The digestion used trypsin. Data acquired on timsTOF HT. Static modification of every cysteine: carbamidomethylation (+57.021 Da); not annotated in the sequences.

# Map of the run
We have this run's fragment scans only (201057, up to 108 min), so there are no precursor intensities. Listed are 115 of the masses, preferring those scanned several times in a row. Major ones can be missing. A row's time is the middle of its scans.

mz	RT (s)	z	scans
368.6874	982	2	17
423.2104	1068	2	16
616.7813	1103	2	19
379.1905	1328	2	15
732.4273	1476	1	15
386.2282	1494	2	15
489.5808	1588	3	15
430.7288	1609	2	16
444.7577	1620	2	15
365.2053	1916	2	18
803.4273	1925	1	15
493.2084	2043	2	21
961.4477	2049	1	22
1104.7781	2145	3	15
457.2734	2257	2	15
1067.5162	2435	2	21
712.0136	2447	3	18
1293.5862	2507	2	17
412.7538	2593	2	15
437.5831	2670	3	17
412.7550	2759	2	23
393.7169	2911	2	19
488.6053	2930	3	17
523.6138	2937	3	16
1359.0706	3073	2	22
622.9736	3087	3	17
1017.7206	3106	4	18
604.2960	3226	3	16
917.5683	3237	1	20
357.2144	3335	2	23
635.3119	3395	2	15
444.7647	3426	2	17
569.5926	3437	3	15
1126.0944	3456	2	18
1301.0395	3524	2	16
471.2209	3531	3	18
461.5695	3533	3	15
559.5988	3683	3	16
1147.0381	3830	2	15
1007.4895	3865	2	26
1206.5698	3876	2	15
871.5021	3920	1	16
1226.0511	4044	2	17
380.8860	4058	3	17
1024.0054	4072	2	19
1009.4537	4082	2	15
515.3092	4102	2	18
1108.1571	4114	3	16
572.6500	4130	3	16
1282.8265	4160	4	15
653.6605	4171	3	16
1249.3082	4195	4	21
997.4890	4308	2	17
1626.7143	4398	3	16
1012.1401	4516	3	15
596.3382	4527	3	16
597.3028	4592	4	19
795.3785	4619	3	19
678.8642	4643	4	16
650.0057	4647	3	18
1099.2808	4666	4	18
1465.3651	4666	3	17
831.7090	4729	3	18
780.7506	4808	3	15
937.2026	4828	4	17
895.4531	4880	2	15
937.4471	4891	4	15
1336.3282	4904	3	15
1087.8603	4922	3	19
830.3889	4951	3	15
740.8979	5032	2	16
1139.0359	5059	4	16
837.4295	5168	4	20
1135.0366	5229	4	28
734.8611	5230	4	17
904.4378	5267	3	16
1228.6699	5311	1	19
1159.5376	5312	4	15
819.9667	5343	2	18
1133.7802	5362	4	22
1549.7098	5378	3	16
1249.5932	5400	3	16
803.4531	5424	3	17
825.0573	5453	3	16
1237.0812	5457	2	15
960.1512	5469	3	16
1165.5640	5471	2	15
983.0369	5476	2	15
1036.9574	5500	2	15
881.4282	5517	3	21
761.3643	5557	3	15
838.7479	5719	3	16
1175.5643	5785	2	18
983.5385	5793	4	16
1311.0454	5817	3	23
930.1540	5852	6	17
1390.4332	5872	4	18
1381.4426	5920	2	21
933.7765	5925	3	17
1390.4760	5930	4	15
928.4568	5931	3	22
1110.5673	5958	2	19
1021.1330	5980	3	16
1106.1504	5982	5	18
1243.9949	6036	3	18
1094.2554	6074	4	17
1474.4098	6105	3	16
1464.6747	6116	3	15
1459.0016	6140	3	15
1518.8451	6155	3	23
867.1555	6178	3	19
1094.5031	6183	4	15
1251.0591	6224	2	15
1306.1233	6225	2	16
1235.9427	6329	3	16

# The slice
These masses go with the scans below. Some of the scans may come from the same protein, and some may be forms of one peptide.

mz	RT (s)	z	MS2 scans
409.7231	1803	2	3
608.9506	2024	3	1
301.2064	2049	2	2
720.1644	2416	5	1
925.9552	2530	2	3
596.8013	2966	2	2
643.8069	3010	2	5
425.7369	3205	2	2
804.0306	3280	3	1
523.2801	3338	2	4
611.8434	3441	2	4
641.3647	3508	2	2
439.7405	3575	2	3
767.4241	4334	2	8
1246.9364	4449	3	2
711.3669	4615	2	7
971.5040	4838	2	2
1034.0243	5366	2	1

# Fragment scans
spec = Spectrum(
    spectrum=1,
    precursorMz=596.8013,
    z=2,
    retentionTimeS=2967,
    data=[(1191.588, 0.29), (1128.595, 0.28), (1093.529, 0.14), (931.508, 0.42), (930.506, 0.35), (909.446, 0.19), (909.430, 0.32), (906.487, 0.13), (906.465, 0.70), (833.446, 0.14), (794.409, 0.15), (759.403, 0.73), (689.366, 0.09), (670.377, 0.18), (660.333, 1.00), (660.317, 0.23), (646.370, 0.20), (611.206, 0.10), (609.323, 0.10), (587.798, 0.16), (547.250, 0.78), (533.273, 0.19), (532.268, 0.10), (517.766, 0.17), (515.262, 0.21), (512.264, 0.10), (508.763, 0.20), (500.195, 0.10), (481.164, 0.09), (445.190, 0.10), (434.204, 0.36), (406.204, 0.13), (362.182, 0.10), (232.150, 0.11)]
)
Best hit: SAQFVIGEEGR 99%
Identified fragments:
ion	m/z
y5	547.250
y6	660.333
y7	759.403
y8	906.465
y9²⁺	517.766
b4	434.204
b5	533.273
y9-H2O²⁺	508.763
b5-H2O	515.262
precursor-H2O²⁺	587.798

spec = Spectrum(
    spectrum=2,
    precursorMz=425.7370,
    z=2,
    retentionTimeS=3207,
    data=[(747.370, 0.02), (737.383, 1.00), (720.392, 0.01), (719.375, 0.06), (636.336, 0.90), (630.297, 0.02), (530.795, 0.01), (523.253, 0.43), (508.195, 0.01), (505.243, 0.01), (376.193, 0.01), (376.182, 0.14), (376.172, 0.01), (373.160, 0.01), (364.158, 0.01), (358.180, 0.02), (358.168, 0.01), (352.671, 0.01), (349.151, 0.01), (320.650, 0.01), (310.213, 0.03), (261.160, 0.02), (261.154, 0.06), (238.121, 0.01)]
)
Best hit: ITLFDGGK 99%
Identified fragments:
ion	m/z
y3	261.154
y4	376.182
y5	523.253
y6	636.336
y7	737.383
y5-H2O	505.243
y7-H2O	719.375
b3-H2O	310.213
internal LF	261.160

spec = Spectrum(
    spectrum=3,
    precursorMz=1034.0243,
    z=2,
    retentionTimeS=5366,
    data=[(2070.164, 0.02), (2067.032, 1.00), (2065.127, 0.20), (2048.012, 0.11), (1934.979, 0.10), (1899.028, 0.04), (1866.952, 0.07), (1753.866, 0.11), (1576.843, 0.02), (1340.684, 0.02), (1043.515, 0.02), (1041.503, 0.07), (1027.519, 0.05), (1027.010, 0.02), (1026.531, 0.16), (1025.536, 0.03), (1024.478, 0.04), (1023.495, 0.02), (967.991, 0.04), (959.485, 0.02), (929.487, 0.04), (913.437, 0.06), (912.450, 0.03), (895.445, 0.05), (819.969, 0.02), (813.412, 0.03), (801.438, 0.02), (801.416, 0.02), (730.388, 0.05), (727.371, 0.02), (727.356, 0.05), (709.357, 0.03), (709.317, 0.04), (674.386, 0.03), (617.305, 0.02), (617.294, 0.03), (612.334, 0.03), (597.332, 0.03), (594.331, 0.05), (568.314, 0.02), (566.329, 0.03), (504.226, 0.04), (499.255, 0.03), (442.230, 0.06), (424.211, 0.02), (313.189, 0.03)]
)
Best hit: EALQGLDWQPQALLHYAN 99%
Identified fragments:
ion	m/z
y4	504.226
y5	617.305
y6	730.388
y7	801.416
y8	929.487
y9	1026.531
y11	1340.684
y14²⁺	813.412
y15	1753.866
y16	1866.952
b4	442.230
b5	499.255
b6	612.334
b7	727.356
b8	913.437
b9	1041.503
b17	1934.979
b17²⁺	967.991
y8-NH3	912.450
b4-H2O	424.211
b6-H2O	594.331
b7-H2O	709.357
b8-H2O	895.445
b9-H2O	1023.495
b9-NH3	1024.478
b17-NH3²⁺	959.485
precursor	2067.032
internal ALQ	313.189

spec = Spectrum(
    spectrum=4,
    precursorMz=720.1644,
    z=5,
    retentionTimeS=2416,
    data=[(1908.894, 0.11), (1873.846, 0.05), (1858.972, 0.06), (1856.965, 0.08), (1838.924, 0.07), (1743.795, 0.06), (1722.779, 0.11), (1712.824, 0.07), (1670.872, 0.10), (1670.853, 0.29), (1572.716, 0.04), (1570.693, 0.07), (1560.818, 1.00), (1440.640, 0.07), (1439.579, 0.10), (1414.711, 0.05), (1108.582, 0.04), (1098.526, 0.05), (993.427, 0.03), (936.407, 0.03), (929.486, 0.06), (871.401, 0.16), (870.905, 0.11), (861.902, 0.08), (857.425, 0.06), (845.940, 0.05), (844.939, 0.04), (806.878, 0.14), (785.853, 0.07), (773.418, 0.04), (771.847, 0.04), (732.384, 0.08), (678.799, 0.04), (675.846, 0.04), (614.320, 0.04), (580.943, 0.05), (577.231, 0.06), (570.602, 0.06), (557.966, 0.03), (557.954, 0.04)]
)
Best hit: AVNTEEDDKKDQPAAQPAQPLNQPHTIDAQAQK 90%
Identified fragments:
ion	m/z
y7	773.418
y10	1108.582
y12²⁺	675.846
y13²⁺	732.384
y14	1560.818
y15²⁺	844.939
y17	1856.965
b15²⁺	806.878
b16²⁺	870.905
b16³⁺	580.943
b18	1908.894
y15-H2O	1670.853
b12-NH3²⁺	678.799
b16-H2O	1722.779
b16-H2O²⁺	861.902
b16²⁺ isotope	871.401

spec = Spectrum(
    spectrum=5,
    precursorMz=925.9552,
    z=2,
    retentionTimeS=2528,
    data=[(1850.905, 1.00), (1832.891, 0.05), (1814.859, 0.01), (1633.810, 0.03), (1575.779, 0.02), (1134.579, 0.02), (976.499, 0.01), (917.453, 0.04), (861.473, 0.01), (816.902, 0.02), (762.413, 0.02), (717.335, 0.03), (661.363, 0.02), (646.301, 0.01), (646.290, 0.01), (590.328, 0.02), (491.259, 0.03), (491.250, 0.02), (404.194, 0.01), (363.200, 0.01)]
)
Best hit: FAGQGGQAGTDVTAVQSTR 99%
Identified fragments:
ion	m/z
y3	363.200
y4	491.259
y5	590.328
y6	661.363
y7	762.413
y8	861.473
y9	976.499
y11	1134.579
y16	1575.779
y17²⁺	816.902
b4	404.194
b7	646.290
b8	717.335
precursor	1850.905

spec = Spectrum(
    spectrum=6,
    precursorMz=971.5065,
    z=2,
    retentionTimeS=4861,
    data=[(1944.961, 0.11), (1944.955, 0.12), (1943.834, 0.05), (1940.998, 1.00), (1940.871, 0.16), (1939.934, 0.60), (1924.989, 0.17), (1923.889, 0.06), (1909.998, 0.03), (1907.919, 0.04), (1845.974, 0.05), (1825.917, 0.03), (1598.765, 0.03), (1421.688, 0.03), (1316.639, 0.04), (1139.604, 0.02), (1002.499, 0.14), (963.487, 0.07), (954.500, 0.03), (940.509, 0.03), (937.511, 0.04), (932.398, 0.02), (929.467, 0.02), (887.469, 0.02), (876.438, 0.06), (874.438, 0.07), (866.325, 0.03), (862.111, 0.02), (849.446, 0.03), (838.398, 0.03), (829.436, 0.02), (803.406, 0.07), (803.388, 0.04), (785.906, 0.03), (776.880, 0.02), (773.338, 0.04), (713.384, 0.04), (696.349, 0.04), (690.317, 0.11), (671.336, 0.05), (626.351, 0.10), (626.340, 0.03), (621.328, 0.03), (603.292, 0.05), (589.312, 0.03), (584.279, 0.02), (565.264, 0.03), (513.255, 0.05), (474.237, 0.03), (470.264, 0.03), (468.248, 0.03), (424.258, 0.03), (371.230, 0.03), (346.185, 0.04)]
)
Best hit: GLDINLSNLQALSEQGNR 99%
Identified fragments:
ion	m/z
y3	346.185
y4	474.237
y5	603.292
y6	690.317
y7	803.406
y8	874.438
y9	1002.499
y12	1316.639
b6	626.351
b7	713.384
b9	940.509
b11	1139.604
b7-NH3	696.349

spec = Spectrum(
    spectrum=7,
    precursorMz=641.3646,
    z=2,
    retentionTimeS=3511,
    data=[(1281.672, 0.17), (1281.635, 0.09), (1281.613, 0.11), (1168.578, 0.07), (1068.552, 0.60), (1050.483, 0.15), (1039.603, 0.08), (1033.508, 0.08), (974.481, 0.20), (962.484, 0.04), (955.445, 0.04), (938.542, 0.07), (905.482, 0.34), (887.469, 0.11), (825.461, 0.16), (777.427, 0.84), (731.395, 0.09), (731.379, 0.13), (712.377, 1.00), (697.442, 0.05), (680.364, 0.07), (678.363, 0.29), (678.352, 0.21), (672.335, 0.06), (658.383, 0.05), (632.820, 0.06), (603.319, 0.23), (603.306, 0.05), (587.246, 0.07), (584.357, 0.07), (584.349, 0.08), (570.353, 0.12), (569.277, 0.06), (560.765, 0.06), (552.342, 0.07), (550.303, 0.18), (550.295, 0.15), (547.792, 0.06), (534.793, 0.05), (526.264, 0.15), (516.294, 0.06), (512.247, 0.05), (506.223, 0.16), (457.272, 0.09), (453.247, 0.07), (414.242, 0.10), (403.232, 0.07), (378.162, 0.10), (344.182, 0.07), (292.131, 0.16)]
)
Best hit: LETLLPNATPGR 90%
Identified fragments:
ion	m/z
y7	712.377
y8	825.461
y9	938.542
y10	1039.603
b3	344.182
b4	457.272
b5	570.353
b5-H2O	552.342
Another precursor seems to contribute: DVYQVQFVER [z=2] - y3 403.232, b4 506.223, y4 550.303, y5 678.363, y6 777.427, y7 905.482, y8 1068.552

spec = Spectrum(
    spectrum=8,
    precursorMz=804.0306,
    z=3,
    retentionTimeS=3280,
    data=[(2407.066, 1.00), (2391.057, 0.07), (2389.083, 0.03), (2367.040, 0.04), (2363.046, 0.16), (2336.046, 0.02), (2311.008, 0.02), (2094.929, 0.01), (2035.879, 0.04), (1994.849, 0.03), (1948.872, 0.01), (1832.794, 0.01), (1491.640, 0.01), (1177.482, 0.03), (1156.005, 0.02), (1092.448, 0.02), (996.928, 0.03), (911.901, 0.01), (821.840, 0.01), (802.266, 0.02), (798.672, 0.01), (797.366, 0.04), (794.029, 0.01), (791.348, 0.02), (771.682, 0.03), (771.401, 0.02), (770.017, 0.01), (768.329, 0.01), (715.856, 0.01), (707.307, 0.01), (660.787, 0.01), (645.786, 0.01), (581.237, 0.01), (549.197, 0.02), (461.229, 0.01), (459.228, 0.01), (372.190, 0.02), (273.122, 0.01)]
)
Best hit: none found

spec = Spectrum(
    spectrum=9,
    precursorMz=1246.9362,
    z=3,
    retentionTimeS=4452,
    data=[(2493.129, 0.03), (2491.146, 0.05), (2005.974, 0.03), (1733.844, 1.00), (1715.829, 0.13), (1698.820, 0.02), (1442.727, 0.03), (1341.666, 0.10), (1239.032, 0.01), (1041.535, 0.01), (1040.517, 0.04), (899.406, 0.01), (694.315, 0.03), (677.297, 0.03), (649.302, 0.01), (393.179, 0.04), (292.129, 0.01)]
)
Best hit: unidentified

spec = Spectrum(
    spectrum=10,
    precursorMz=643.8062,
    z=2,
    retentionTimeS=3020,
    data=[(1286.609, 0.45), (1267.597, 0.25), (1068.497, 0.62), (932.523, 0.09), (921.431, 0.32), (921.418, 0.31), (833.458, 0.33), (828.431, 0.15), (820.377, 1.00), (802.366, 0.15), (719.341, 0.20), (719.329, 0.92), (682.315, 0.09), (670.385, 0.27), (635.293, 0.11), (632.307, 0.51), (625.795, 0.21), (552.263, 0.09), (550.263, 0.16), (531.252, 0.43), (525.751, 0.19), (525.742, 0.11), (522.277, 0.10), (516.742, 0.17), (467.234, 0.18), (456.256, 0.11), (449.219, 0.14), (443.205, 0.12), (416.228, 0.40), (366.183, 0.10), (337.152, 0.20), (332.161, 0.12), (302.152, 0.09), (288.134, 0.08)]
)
Best hit: FAFTTSTN[Deamidated]GSPR 99%
Identified fragments:
ion	m/z
y4	416.228
y5	531.252
y6	632.307
y7	719.329
y8	820.377
y9	921.431
y10	1068.497
b3	366.183
b4	467.234
y8-H2O	802.366
y10-H2O²⁺	525.742
b4-H2O	449.219
b5-H2O	550.263
precursor-NH3²⁺	635.293
precursor	1286.609

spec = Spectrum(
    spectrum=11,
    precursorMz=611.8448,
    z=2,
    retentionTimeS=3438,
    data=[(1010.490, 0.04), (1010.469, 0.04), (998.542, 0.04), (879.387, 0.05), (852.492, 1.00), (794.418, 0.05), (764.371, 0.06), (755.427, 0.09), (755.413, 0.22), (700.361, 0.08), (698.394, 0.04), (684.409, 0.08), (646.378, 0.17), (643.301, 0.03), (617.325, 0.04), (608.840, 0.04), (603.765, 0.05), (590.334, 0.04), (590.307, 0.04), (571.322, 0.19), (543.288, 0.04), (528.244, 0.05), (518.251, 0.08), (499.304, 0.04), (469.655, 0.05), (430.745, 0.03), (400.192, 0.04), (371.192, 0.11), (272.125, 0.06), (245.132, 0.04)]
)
Best hit: AAEVPALPVAER 90%
Identified fragments:
ion	m/z
y5	571.322
y6	684.409
y7	755.427
y8	852.492
b3	272.125
b4	371.192

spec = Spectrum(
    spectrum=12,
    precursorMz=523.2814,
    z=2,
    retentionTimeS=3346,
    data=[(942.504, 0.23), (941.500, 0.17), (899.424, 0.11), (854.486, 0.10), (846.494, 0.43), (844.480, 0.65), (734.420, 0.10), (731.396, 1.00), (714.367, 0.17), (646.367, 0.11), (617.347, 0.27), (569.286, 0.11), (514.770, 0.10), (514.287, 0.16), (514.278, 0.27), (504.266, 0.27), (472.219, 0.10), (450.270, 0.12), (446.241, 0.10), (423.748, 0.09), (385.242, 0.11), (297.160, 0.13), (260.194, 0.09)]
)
Best hit: NSLNLEDLK 99%
Identified fragments:
ion	m/z
y2	260.194
y4	504.266
y5	617.347
y6	731.396
y7	844.480
y6-NH3	714.367
b3-H2O	297.160
precursor-H2O²⁺	514.278
precursor-NH3²⁺	514.770

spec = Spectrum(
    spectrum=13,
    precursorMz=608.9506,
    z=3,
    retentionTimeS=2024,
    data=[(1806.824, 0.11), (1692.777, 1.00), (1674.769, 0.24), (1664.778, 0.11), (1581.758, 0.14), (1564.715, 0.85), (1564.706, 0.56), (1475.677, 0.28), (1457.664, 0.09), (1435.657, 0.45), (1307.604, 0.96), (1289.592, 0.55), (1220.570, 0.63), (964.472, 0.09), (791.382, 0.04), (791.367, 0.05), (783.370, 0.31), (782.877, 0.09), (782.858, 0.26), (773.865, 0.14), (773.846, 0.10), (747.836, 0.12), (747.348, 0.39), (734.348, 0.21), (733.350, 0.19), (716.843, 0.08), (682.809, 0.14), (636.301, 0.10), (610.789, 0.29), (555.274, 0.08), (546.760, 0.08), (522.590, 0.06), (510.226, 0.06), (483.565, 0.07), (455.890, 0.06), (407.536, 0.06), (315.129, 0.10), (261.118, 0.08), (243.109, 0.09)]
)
Best hit: ERPVATGHDEQSWAQN 85% / something else 15%
Identified fragments:
ion	m/z
y2	261.118
b10²⁺	546.760
b11	1220.570
b11²⁺	610.789
b12	1307.604
b13²⁺	747.348
b14	1564.715
b14²⁺	782.858
b15	1692.777
y2-H2O	243.109
y3-NH3	315.129
b12-H2O	1289.592
b13-H2O	1475.677
b15-H2O	1674.769
a15	1664.778

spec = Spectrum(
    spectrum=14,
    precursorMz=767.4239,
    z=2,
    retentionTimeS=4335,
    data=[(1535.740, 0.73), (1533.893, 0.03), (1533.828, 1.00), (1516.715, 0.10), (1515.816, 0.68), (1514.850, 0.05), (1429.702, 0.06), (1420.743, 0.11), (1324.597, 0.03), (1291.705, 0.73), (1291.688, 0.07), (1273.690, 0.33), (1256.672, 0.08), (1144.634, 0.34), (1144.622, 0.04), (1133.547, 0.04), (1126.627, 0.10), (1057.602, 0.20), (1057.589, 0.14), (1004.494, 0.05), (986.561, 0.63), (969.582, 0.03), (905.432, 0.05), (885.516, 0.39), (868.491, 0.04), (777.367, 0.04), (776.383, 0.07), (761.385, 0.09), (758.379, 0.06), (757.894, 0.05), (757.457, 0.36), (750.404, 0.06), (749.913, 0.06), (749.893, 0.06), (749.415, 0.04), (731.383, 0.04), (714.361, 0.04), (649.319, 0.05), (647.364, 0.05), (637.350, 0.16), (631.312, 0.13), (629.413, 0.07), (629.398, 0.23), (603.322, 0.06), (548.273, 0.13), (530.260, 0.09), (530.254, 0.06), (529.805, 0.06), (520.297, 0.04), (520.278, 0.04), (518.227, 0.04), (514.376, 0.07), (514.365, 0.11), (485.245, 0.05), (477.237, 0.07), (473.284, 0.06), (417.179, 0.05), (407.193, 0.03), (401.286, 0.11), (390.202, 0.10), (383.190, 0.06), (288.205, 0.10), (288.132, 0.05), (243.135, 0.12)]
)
Best hit: LEFSATQQDLILR 99%
Identified fragments:
ion	m/z
y2	288.205
y3	401.286
y4	514.376
y5	629.398
y6	757.457
y7	885.516
y8	986.561
y9	1057.602
y10	1144.634
y11	1291.705
y12	1420.743
b2	243.135
b3	390.202
b4	477.237
b5	548.273
b6	649.319
b8	905.432
b10	1133.547
y7-NH3	868.491
y9-H2O²⁺	520.297
y10-H2O	1126.627
y11-H2O	1273.690
y11-H2O²⁺	637.350
b5-H2O	530.260
b6-H2O	631.312
a5	520.278
precursor	1533.828
internal FSAT	407.193

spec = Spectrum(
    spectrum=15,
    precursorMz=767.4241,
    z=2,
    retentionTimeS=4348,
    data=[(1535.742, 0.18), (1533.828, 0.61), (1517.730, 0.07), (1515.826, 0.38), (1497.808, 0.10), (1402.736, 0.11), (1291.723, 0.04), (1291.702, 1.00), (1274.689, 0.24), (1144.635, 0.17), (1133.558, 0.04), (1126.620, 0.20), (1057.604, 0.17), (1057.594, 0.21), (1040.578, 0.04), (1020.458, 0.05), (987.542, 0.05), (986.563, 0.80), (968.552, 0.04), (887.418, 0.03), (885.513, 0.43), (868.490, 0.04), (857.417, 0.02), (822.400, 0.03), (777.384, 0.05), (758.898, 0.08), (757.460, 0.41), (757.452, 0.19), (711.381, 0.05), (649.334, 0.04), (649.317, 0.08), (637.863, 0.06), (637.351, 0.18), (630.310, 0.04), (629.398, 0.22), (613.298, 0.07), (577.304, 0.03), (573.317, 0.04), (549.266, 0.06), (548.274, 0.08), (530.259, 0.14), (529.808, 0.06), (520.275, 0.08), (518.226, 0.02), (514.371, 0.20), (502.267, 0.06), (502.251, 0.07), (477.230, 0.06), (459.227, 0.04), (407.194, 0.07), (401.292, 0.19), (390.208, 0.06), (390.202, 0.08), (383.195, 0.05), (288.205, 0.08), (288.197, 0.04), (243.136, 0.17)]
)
The same precursor as scan 14 and at about the same time. Recurring here: scan 14's y4, y5, y6, y7, y8, y9, y10 and y11.
Best hit: LEFSATQQDLILR 99%
Identified fragments:
ion	m/z
y2	288.205
y3	401.292
y4	514.371
y5	629.398
y6	757.460
y7	885.513
y8	986.563
y9	1057.604
y10	1144.635
y11	1291.702
b2	243.136
b3	390.202
b4	477.230
b5	548.274
b6	649.317
b7	777.384
b9	1020.458
b10	1133.558
y7-NH3	868.490
y8-H2O	968.552
y9-NH3	1040.578
y10-H2O	1126.620
y11-NH3	1274.689
y11-H2O²⁺	637.351
y12-H2O	1402.736
b4-H2O	459.227
b5-H2O	530.259
b8-H2O	887.418
a5	520.275
precursor-NH3²⁺	758.898
precursor	1533.828
internal FSAT	407.194

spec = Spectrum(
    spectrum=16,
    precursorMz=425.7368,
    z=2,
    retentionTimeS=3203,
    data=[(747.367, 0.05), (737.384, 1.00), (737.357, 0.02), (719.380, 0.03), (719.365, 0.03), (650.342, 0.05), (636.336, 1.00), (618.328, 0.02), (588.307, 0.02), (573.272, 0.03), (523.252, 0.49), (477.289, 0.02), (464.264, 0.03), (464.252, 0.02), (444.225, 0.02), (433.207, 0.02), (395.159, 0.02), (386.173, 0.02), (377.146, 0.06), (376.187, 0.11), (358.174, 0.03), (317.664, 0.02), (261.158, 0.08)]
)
The same precursor as scan 2 and at about the same time. Shared peaks include that scan's y3, y4, y5, y6 and y7.
Best hit: ITLFDGGK 99%
Identified fragments:
ion	m/z
y3	261.158
y4	376.187
y5	523.252
y6	636.336
y7	737.384
y4-H2O	358.174
y6-H2O	618.328
internal FDGG	377.146
internal LFDG	433.207

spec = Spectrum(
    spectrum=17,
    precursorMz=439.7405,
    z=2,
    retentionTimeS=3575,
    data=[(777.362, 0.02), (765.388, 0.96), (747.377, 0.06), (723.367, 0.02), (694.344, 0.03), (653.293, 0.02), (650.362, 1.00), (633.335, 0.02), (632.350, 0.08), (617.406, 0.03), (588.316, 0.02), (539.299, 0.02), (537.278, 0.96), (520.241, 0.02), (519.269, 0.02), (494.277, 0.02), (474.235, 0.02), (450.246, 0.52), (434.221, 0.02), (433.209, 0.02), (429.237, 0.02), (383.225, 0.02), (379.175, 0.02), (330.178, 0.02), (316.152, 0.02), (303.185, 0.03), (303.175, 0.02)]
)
Best hit: LDLSFGAR 99%
Identified fragments:
ion	m/z
y3	303.175
y4	450.246
y5	537.278
y6	650.362
y7	765.388
b4	429.237
y5-H2O	519.269
y6-H2O	632.350
y7-H2O	747.377
internal DLS	316.152

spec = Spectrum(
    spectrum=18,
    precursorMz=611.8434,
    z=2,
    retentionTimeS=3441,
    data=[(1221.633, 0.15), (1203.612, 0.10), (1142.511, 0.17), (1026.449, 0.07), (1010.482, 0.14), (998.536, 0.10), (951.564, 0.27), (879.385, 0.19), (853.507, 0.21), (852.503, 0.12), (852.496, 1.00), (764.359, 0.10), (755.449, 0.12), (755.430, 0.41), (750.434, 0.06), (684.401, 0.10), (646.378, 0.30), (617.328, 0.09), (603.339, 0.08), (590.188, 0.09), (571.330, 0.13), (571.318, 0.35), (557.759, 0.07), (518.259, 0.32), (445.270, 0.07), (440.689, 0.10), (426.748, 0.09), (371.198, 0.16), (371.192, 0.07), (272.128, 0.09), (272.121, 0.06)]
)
Same precursor as scan 11 and at about the same time. Recurring here: scan 11's b3, b4, y5, y6 and y8.
Best hit: AAEVPALPVAER 90%
Identified fragments:
ion	m/z
y5	571.318
y6	684.401
y7	755.449
y8	852.496
y8²⁺	426.748
y9	951.564
b3	272.121
b4	371.192
precursor-NH3²⁺	603.339
y8 isotope	853.507

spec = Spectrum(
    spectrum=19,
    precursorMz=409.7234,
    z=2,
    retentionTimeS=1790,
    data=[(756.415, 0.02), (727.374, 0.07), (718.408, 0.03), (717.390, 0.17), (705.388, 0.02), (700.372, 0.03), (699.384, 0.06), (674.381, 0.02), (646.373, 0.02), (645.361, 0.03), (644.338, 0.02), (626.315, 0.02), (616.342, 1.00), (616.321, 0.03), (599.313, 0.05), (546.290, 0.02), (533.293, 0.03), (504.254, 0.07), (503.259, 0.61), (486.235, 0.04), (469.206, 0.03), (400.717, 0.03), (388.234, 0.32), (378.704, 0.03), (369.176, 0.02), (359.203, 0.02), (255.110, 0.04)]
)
Best hit: TTLDVNR 90%
Identified fragments:
ion	m/z
y3	388.234
y4	503.259
y5	616.342
y6	717.390
y6²⁺	359.203
b6	644.338
y4-NH3	486.235
y5-NH3	599.313
y6-H2O	699.384
y6-NH3	700.372
b6-H2O	626.315
precursor-H2O²⁺	400.717

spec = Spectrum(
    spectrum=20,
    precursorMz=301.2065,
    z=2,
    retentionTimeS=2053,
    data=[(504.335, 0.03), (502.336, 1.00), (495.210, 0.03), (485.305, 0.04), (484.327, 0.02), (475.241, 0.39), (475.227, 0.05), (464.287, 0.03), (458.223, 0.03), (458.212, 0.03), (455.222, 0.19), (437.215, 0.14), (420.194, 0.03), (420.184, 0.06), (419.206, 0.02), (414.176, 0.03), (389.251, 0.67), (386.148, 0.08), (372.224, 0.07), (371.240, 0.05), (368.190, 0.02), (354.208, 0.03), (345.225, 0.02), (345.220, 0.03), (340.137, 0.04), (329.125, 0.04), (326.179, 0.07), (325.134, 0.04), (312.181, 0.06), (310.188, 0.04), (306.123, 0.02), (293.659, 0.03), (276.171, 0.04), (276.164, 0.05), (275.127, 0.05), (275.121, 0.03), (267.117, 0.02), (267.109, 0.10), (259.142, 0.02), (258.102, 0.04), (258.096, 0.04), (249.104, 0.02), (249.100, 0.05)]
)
Best hit: none found

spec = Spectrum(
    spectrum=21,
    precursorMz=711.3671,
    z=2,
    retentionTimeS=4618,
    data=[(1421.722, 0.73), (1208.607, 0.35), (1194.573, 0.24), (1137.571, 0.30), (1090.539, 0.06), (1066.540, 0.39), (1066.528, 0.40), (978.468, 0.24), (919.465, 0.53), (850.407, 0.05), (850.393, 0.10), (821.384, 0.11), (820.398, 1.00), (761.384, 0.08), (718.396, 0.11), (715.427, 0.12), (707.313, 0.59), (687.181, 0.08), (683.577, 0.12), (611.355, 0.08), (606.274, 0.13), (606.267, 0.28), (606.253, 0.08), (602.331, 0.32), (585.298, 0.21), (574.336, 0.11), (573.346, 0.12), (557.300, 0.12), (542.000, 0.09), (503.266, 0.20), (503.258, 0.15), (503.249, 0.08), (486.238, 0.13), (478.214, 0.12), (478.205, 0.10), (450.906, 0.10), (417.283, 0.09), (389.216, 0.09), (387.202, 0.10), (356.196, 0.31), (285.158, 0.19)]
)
Best hit: NVAAFVLTQMDGR 99%
Identified fragments:
ion	m/z
y4	478.205
y5	606.267
y6	707.313
y7	820.398
y8	919.465
y9	1066.540
y10	1137.571
y11	1208.607
b3	285.158
b4	356.196
b5	503.258
b6	602.331
b7	715.427
b5-NH3	486.238
b6-NH3	585.298
a6	574.336
precursor	1421.722
internal VAAF	389.216

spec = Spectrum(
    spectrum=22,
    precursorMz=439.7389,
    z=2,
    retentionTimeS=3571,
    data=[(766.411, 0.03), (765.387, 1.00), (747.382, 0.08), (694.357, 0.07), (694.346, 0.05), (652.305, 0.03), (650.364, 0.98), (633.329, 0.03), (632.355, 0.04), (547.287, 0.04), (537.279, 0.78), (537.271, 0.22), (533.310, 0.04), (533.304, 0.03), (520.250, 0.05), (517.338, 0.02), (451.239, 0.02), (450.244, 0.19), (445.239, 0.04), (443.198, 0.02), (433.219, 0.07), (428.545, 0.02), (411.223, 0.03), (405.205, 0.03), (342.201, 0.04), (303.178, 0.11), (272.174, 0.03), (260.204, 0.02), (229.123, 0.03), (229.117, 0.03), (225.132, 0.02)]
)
The same precursor as scan 17 and at about the same time. Shared peaks include scan 17's y3, y4, y5, y6 and y7.
Best hit: LDLSFGAR 99%
Identified fragments:
ion	m/z
y3	303.178
y4	450.244
y5	537.279
y6	650.364
y7	765.387
b2	229.117
b3	342.201
b6	633.329
y4-NH3	433.219
y5-NH3	520.250
y6-H2O	632.355
y7-H2O	747.382
b4-H2O	411.223

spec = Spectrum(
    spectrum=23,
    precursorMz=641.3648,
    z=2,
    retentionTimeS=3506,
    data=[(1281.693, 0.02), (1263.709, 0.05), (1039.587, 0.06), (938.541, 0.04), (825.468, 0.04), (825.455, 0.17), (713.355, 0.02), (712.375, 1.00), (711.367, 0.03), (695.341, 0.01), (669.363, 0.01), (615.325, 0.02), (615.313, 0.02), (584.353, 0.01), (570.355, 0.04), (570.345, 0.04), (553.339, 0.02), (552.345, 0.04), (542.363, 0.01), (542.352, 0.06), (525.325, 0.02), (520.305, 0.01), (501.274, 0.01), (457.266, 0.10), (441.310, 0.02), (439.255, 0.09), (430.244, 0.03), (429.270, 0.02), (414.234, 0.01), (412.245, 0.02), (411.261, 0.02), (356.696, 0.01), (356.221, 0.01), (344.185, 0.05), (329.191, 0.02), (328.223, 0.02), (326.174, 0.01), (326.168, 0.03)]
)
The same precursor as scan 7 and at about the same time. Shared peaks include scan 7's b3, b4, b5, y7, y8, y9 and y10.
Best hit: LETLLPNATPGR 99%
Identified fragments:
ion	m/z
y3	329.191
y4	430.244
y5	501.274
y6	615.325
y7	712.375
y7²⁺	356.696
y8	825.455
y9	938.541
y10	1039.587
y10²⁺	520.305
b3	344.185
b4	457.266
b5	570.345
y7-NH3	695.341
b3-H2O	326.168
b4-H2O	439.255
b5-H2O	552.345
a4	429.270
a5	542.352
internal TLL	328.223

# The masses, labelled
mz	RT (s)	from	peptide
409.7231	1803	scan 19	TTLDVNR
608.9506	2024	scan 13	ERPVATGHDEQSWAQN
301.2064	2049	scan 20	not assigned
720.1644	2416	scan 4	AVNTEEDDKKDQPAAQPAQPLNQPHTIDAQAQK
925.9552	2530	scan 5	FAGQGGQAGTDVTAVQSTR
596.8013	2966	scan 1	SAQFVIGEEGR
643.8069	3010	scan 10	FAFTTSTN[Deamidated]GSPR
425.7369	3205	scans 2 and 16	ITLFDGGK
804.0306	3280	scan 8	not assigned
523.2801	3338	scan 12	NSLNLEDLK
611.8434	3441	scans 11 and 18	AAEVPALPVAER
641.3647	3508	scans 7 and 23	LETLLPNATPGR
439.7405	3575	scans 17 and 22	LDLSFGAR
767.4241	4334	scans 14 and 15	LEFSATQQDLILR
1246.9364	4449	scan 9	not assigned
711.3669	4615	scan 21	NVAAFVLTQMDGR
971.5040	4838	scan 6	GLDINLSNLQALSEQGNR
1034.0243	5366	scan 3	EALQGLDWQPQALLHYAN